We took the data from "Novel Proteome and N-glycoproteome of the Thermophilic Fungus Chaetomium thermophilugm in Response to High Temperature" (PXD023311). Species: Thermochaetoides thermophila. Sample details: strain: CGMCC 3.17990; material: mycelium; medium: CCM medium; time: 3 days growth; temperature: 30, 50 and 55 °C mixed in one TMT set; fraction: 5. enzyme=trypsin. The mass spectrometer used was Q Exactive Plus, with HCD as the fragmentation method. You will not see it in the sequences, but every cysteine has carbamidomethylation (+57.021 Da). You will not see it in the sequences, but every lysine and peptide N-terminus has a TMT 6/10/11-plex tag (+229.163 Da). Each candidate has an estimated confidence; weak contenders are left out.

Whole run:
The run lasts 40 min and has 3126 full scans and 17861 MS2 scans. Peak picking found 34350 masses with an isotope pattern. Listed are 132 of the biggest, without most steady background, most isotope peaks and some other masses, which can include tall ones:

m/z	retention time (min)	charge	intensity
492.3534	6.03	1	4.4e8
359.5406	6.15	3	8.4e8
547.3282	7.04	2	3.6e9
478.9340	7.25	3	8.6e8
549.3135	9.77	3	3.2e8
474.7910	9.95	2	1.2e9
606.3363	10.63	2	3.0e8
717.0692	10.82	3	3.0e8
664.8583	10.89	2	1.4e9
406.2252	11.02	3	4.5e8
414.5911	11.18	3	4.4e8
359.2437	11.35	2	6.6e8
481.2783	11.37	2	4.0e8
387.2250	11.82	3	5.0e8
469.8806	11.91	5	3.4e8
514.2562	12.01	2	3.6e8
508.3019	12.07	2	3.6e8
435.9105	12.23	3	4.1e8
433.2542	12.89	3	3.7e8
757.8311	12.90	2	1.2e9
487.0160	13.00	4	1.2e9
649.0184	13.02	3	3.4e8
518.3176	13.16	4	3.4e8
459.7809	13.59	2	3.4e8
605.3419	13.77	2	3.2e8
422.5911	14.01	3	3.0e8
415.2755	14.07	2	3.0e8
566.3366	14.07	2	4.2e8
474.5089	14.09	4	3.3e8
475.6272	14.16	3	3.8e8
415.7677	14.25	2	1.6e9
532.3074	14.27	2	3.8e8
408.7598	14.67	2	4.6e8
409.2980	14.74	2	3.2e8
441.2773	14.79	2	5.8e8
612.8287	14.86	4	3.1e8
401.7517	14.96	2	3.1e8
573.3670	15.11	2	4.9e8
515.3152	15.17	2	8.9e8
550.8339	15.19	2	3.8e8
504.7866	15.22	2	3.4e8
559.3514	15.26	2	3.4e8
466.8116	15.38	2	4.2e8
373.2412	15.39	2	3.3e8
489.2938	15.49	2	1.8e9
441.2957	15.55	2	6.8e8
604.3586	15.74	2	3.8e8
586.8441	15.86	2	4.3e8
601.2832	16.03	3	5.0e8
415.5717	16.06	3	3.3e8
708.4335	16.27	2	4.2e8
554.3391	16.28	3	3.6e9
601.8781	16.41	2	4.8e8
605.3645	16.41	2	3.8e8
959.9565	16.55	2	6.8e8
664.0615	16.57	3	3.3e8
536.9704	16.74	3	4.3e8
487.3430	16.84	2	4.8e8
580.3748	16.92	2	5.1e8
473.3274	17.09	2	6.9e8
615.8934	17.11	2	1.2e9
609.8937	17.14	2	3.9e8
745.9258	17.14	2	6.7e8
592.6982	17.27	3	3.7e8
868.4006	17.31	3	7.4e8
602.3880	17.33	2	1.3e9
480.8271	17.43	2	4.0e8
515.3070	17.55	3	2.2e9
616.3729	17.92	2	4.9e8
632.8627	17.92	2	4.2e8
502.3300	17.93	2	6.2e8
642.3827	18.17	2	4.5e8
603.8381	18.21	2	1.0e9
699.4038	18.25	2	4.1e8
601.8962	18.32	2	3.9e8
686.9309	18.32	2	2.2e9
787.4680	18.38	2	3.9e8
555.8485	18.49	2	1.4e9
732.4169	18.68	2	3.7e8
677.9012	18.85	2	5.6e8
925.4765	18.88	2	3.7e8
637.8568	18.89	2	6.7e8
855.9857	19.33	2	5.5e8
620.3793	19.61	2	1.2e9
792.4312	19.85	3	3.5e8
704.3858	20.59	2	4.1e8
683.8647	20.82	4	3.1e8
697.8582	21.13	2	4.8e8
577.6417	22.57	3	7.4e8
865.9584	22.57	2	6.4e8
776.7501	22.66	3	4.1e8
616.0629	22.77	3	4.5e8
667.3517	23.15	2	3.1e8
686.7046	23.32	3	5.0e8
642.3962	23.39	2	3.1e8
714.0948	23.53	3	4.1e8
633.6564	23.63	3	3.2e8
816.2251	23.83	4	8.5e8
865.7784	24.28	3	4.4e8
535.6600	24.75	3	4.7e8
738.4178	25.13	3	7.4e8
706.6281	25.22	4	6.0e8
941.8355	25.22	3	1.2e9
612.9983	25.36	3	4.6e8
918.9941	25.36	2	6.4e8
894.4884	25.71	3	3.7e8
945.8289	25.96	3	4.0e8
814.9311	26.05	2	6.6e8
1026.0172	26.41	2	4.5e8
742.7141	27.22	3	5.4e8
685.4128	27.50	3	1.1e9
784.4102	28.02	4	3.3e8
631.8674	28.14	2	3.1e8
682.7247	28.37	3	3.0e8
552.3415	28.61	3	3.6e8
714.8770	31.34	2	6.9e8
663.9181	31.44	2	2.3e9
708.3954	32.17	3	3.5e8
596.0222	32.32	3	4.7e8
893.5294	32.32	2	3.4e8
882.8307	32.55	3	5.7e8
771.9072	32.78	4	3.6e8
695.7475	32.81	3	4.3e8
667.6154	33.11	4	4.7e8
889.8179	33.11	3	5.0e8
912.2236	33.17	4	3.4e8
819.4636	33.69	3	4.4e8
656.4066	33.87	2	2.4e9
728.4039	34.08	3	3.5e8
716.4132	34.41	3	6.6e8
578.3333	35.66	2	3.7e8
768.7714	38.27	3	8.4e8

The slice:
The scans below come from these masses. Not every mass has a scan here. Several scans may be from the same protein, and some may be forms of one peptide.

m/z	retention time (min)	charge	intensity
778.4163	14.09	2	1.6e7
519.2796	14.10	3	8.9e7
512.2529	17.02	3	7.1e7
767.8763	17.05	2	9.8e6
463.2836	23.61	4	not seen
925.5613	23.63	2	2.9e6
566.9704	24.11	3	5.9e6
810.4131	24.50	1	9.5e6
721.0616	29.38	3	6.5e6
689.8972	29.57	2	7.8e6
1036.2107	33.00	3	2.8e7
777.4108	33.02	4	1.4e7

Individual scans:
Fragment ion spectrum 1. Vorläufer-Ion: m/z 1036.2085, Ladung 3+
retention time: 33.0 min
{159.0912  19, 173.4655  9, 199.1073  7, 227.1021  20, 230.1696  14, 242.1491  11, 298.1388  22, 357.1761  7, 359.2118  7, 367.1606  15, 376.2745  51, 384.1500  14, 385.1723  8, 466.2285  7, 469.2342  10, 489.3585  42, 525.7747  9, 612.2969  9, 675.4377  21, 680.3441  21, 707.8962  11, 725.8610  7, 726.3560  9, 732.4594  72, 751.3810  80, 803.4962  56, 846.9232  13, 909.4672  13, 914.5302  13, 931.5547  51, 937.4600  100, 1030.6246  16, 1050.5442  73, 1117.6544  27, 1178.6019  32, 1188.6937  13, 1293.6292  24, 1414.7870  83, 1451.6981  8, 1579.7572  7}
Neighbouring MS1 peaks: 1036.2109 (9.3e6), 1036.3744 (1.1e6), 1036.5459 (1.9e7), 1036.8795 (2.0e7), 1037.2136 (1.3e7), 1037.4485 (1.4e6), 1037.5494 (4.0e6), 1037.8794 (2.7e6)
Likeliest peptide: EYGTAWLQDGTQLPEASVQAGWLK [almost certain]
Peak identities: 376.2745 [y1+], 489.3585 [y2+], 675.4377 [y3+], 732.4594 [y4+], 803.4962 [y5+], 931.5547 [y6+], 1030.6246 [y7+], 1117.6544 [y8+], 1188.6937 [y9+], 1414.7870 [y11+], 707.8962 [y11++], 359.2118 [b1+], 680.3441 [b4+], 751.3810 [b5+], 937.4600 [b6+], 1050.5442 [b7+], 1178.6019 [b8+], 1293.6292 [b9+], 1451.6981 [b11+], 1579.7572 [b12+], 914.5302 [y6-NH3+], 909.4672 [a6+], 199.1073 [internal PE-CO], 227.1021 [internal PE], 242.1491 [internal LQ], 298.1388 [internal PEA], 357.1761 [internal LQD], 385.1723 [internal PEAS], 612.2969 [internal PEASVQ], 159.0912 [immonium W], 230.1696 [cleaved tag]

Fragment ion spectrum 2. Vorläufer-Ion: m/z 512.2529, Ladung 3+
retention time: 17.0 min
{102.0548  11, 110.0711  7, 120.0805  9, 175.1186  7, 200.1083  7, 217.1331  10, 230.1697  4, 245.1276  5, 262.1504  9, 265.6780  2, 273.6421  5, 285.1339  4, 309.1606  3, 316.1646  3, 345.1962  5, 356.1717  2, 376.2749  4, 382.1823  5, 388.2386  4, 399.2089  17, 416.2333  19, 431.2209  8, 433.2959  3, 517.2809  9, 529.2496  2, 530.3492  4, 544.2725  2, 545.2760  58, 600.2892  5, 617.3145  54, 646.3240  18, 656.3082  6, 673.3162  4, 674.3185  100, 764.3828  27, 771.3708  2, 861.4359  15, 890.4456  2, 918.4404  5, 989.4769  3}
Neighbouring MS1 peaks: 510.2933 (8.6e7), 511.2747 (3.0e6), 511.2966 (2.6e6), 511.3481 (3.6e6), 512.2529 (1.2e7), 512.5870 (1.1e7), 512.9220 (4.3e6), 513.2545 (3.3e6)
Likeliest peptide: DAEEPFAFHSR [almost certain]
Peak identities: 175.1186 [y1+], 262.1504 [y2+], 399.2089 [y3+], 200.1083 [y3++], 273.6421 [y4++], 617.3145 [y5+], 309.1606 [y5++], 764.3828 [y6+], 861.4359 [y7+], 431.2209 [y7++], 345.1962 [b1+], 416.2333 [b2+], 545.2760 [b3+], 674.3185 [b4+], 771.3708 [b5+], 918.4404 [b6+], 989.4769 [b7+], 382.1823 [y3-NH3+], 529.2496 [y4-NH3+], 600.2892 [y5-NH3+], 656.3082 [b4-H2O+], 388.2386 [a2+], 517.2809 [a3+], 646.3240 [a4+], 890.4456 [a6+], 217.1331 [internal PF-CO], 245.1276 [internal PF], 285.1339 [internal FH], 316.1646 [internal PFA], 356.1717 [internal AFH], 102.0548 [immonium E], 110.0711 [immonium H], 120.0805 [immonium F], 230.1697 [cleaved tag]

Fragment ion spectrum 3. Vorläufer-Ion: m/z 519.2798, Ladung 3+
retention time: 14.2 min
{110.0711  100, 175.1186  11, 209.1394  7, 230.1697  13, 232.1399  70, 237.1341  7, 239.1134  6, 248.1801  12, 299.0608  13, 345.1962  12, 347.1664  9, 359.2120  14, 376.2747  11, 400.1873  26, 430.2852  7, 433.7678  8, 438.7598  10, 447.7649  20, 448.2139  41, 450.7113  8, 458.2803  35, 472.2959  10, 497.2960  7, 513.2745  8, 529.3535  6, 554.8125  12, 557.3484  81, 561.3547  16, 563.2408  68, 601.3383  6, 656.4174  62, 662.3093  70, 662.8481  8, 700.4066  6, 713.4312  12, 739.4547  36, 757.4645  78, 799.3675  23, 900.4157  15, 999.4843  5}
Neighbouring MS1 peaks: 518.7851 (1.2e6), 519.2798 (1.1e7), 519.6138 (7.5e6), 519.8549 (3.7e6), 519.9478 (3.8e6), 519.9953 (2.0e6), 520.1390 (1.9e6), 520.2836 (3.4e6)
Likeliest peptide: DIVVTHVDTN(deam)GR [almost certain]
Peak identities: 175.1186 [y1+], 232.1399 [y2+], 347.1664 [y3+], 448.2139 [y4+], 563.2408 [y5+], 662.3093 [y6+], 799.3675 [y7+], 400.1873 [y7++], 900.4157 [y8+], 450.7113 [y8++], 999.4843 [y9+], 345.1962 [b1+], 458.2803 [b2+], 557.3484 [b3+], 656.4174 [b4+], 757.4645 [b5+], 447.7649 [b6++], 497.2960 [b7++], 554.8125 [b8++], 662.8481 [b10++], 739.4547 [b5-H2O+], 438.7598 [b6-H2O++], 430.2852 [a2+], 529.3535 [a3+], 513.2745 [prec-H2O+++], 209.1394 [internal HV-CO], 237.1341 [internal HV], 239.1134 [internal TH], 110.0711 [immonium H], 230.1697 [cleaved tag]

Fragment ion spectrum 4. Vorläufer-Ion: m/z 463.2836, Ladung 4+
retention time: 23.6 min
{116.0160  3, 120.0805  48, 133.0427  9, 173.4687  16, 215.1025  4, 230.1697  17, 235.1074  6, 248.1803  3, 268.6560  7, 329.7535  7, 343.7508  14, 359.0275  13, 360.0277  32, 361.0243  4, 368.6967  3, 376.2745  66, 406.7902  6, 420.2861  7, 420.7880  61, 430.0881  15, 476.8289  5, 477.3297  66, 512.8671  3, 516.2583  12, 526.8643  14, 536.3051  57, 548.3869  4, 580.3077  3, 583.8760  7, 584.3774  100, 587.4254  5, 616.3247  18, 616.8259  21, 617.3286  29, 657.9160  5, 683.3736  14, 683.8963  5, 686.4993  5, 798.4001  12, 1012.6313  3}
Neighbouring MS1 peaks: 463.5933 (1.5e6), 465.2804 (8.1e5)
Likeliest peptide: KVPGIVDFCK [almost certain]
Peak identities: 376.2745 [y1+], 536.3051 [y2+], 268.6560 [y2++], 683.3736 [y3+], 798.4001 [y4+], 587.4254 [b1+], 686.4993 [b2+], 343.7508 [b2++], 420.7880 [b4++], 477.3297 [b5++], 526.8643 [b6++], 584.3774 [b7++], 657.9160 [b8++], 215.1025 [internal VD], 120.0805 [immonium F], 133.0427 [immonium C(cam)], 230.1697 [cleaved tag]

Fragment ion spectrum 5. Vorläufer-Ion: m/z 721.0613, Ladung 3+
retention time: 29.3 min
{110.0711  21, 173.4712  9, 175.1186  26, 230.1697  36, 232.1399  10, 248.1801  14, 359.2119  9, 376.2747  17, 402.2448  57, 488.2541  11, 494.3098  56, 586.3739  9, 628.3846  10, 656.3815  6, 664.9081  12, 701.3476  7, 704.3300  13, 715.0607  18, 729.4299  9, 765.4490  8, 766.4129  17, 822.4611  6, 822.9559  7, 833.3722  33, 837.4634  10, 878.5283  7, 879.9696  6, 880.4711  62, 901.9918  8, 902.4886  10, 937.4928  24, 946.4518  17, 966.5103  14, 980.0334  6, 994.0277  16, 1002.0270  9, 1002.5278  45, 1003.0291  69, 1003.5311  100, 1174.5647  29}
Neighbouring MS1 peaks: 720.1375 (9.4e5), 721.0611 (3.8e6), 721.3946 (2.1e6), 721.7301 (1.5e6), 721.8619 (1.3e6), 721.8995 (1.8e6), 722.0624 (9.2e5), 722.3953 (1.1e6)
Likeliest peptide: EESEEILDKIDNLR [almost certain]
Peak identities: 175.1186 [y1+], 402.2448 [y3+], 494.3098 [y6++], 664.9081 [y9++], 729.4299 [y10++], 837.4634 [y12++], 901.9918 [y13++], 359.2119 [b1+], 488.2541 [b2+], 704.3300 [b4+], 833.3722 [b5+], 946.4518 [b6+], 1174.5647 [b8+], 766.4129 [b9++], 822.9559 [b10++], 880.4711 [b11++], 937.4928 [b12++], 994.0277 [b13++], 715.0607 [prec-H2O+++], 586.3739 [internal LDK], 230.1697 [cleaved tag], 902.4886 [y13++ isotope]

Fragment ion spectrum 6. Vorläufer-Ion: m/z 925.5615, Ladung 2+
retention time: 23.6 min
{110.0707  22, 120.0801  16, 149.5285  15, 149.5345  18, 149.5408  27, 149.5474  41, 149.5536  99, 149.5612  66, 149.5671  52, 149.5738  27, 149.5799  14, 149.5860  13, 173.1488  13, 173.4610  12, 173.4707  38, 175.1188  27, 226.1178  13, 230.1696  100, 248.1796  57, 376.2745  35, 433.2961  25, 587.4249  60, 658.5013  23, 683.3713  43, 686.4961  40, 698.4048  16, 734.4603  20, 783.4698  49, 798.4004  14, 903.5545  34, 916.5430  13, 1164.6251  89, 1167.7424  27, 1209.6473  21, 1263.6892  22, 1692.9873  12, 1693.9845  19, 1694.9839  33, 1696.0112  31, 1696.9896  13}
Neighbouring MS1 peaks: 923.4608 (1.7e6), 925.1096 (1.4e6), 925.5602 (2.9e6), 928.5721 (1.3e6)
The same neutral mass as scan 4, at another charge and at about the same time. The peaks in common include scan 4's b1+, b2+, y1+, y3+ and y4+.
Likeliest peptide: KVPGIVDFCK [almost certain]
Peak identities: 376.2745 [y1+], 683.3713 [y3+], 798.4004 [y4+], 1164.6251 [y8+], 1263.6892 [y9+], 587.4249 [b1+], 686.4961 [b2+], 1167.7424 [b7+], 658.5013 [a2+], 120.0801 [immonium F], 230.1696 [cleaved tag]

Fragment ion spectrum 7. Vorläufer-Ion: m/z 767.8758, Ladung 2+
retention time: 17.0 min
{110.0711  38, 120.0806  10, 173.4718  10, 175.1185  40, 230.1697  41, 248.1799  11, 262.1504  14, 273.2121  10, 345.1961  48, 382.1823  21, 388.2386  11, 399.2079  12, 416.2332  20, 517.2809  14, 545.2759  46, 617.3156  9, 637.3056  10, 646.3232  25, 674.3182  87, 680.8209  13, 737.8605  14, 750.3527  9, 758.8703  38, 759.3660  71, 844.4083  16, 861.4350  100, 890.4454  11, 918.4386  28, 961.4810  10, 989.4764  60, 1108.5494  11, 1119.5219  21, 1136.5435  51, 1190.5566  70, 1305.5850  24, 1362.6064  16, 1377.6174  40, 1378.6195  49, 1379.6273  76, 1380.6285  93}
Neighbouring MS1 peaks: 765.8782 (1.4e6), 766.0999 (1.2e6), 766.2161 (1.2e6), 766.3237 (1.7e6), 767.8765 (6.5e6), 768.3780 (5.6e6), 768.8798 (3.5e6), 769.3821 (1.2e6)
Same neutral mass as scan 2, in a different charge state and at about the same time. The peaks in common include that scan's b4+, b6+, b7+, y1+, y2+, y3+, y5+ and y7+.
Likeliest peptide: DAEEPFAFHSR [almost certain]
Peak identities: 175.1185 [y1+], 262.1504 [y2+], 399.2079 [y3+], 617.3156 [y5+], 861.4350 [y7+], 1119.5219 [y9+], 1190.5566 [y10+], 345.1961 [b1+], 416.2332 [b2+], 545.2759 [b3+], 674.3182 [b4+], 918.4386 [b6+], 989.4764 [b7+], 1136.5435 [b8+], 637.3056 [b9++], 680.8209 [b10++], 382.1823 [y3-NH3+], 844.4083 [y7-NH3+], 388.2386 [a2+], 517.2809 [a3+], 646.3232 [a4+], 890.4454 [a6+], 961.4810 [a7+], 1108.5494 [a8+], 758.8703 [prec-H2O++], 759.3660 [prec-NH3++], 110.0711 [immonium H], 120.0806 [immonium F], 230.1697 [cleaved tag]

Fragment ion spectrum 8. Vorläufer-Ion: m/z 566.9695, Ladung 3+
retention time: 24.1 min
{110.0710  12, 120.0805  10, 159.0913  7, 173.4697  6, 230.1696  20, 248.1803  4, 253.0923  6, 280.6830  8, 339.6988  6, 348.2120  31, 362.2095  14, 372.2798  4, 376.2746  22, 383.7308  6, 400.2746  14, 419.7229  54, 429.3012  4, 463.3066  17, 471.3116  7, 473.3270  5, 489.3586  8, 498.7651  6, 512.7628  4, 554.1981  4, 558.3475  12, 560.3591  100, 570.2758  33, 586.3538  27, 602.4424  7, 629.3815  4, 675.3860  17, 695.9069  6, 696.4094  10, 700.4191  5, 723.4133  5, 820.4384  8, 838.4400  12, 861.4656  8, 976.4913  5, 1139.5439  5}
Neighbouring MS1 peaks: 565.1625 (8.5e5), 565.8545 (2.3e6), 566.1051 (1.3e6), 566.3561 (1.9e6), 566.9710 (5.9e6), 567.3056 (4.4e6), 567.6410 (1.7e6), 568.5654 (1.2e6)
Likeliest peptide: GLWHDWDPSK [almost certain]
Peak identities: 376.2746 [y1+], 463.3066 [y2+], 560.3591 [y3+], 280.6830 [y3++], 675.3860 [y4+], 861.4656 [y5+], 976.4913 [y6+], 400.2746 [b2+], 586.3538 [b3+], 723.4133 [b4+], 362.2095 [b4++], 838.4400 [b5+], 419.7229 [b5++], 512.7628 [b6++], 1139.5439 [b7+], 570.2758 [b7++], 372.2798 [a2+], 253.0923 [internal HD], 554.1981 [internal HDWD], 110.0710 [immonium H], 159.0913 [immonium W], 230.1696 [cleaved tag]

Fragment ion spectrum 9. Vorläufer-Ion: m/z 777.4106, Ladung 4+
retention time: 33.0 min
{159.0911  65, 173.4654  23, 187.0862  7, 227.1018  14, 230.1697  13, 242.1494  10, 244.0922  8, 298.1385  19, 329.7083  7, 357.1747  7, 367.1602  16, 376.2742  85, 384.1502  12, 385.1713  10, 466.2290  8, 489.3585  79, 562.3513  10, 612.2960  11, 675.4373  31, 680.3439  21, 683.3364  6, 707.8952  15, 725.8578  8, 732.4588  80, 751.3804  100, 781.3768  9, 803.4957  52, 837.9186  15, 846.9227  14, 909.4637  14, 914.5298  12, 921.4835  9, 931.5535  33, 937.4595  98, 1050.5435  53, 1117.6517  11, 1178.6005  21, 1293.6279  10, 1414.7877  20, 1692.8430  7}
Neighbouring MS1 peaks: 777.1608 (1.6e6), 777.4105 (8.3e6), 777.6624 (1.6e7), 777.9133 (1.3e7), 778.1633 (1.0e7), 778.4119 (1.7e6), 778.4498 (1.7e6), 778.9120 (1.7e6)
The same neutral mass as scan 1, at another charge and at about the same time. The peaks in common include that scan's y2+, y3+, y4+, y5+, y6+, y8+, y11+ and y11++.
Likeliest peptide: EYGTAWLQDGTQLPEASVQAGWLK [almost certain]
Peak identities: 376.2742 [y1+], 489.3585 [y2+], 675.4373 [y3+], 732.4588 [y4+], 803.4957 [y5+], 931.5535 [y6+], 1117.6517 [y8+], 1414.7877 [y11+], 707.8952 [y11++], 680.3439 [b4+], 751.3804 [b5+], 937.4595 [b6+], 1050.5435 [b7+], 1178.6005 [b8+], 1293.6279 [b9+], 1692.8430 [b13+], 329.7083 [y3-NH3++], 914.5298 [y6-NH3+], 909.4637 [a6+], 227.1018 [internal PE], 242.1494 [internal LQ], 244.0922 [internal QD], 298.1385 [internal PEA], 357.1747 [internal LQD], 385.1713 [internal PEAS], 612.2960 [internal PEASVQ], 159.0911 [immonium W], 230.1697 [cleaved tag]

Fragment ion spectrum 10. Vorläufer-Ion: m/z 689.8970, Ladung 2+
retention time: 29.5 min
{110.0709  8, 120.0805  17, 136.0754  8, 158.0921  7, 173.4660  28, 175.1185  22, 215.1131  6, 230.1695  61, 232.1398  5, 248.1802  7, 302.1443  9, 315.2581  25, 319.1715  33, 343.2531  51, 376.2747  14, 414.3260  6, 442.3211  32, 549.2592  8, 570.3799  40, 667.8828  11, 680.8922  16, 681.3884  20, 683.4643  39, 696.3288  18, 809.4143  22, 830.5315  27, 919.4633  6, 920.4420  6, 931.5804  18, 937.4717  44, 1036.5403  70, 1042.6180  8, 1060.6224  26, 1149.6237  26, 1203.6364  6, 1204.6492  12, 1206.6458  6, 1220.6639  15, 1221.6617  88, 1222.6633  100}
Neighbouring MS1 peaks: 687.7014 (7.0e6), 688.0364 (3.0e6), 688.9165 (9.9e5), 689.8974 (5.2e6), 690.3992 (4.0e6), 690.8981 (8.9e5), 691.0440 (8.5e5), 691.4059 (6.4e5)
Likeliest peptide: LVQLFTESGR [almost certain]
Peak identities: 175.1185 [y1+], 232.1398 [y2+], 319.1715 [y3+], 549.2592 [y5+], 696.3288 [y6+], 809.4143 [y7+], 937.4717 [y8+], 1036.5403 [y9+], 343.2531 [b1+], 442.3211 [b2+], 570.3799 [b3+], 683.4643 [b4+], 830.5315 [b5+], 931.5804 [b6+], 1060.6224 [b7+], 158.0921 [y1-NH3+], 215.1131 [y2-NH3+], 302.1443 [y3-NH3+], 919.4633 [y8-H2O+], 920.4420 [y8-NH3+], 1042.6180 [b7-H2O+], 315.2581 [a1+], 414.3260 [a2+], 680.8922 [prec-H2O++], 681.3884 [prec-NH3++], 120.0805 [immonium F], 230.1695 [cleaved tag]

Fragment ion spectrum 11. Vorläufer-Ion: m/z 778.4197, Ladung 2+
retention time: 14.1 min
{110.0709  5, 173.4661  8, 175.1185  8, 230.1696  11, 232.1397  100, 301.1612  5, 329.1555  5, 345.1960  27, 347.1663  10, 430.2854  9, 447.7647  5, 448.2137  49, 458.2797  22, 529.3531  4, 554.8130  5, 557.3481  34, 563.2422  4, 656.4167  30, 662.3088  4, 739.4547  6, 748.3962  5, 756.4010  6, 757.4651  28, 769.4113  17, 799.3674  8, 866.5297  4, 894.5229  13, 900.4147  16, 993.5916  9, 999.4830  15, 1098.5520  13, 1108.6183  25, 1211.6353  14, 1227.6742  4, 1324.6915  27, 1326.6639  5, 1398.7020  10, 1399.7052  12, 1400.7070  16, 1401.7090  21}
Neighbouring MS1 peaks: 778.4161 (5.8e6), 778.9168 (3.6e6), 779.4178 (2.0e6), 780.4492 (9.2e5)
Same neutral mass as scan 3, at another charge and at about the same time. Recurring here: scan 3's y2+, y3+, y4+, y5+, y6+, y7+, y8+ and y9+.
Likeliest peptide: DIVVTHVDTN(deam)GR [almost certain]
Peak identities: 175.1185 [y1+], 232.1397 [y2+], 347.1663 [y3+], 448.2137 [y4+], 563.2422 [y5+], 662.3088 [y6+], 799.3674 [y7+], 900.4147 [y8+], 999.4830 [y9+], 1098.5520 [y10+], 1211.6353 [y11+], 345.1960 [b1+], 458.2797 [b2+], 557.3481 [b3+], 656.4167 [b4+], 757.4651 [b5+], 894.5229 [b6+], 447.7647 [b6++], 993.5916 [b7+], 1108.6183 [b8+], 554.8130 [b8++], 1324.6915 [b10+], 329.1555 [y3-H2O+], 739.4547 [b5-H2O+], 430.2854 [a2+], 529.3531 [a3+], 866.5297 [a6+], 769.4113 [prec-H2O++], 110.0709 [immonium H], 230.1696 [cleaved tag]

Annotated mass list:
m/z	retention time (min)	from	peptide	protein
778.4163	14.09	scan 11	DIVVTHVDTN(deam)GR	Probable endonuclease LCL3 (G0S1F7)
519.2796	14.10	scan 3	DIVVTHVDTN(deam)GR	Probable endonuclease LCL3 (G0S1F7)
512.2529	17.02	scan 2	DAEEPFAFHSR	Probable endonuclease LCL3 (G0S1F7)
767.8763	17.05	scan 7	DAEEPFAFHSR	Probable endonuclease LCL3 (G0S1F7)
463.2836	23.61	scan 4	KVPGIVDFCK	Probable endonuclease LCL3 (G0S1F7)
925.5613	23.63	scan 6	KVPGIVDFCK	Probable endonuclease LCL3 (G0S1F7)
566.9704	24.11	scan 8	GLWHDWDPSK	Probable endonuclease LCL3 (G0S1F7)
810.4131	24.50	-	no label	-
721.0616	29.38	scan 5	EESEEILDKIDNLR	Probable endonuclease LCL3 (G0S1F7)
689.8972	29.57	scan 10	LVQLFTESGR	TATA-binding protein-associated factor mot1 (G0S6C0)
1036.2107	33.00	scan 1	EYGTAWLQDGTQLPEASVQAGWLK	Probable endonuclease LCL3 (G0S1F7)
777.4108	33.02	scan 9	EYGTAWLQDGTQLPEASVQAGWLK	Probable endonuclease LCL3 (G0S1F7)

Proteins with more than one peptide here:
- Scans 1, 2, 3, 4, 5, 6, 7, 8, 9 and 11: 6 peptides of Probable endonuclease LCL3 (CTHT_0013430, G0S1F7, Chaetomium thermophilum). These scans cover residues 45-55, 81-104, 113-126, 483-492, 611-620 and 650-661 of its 885 residues.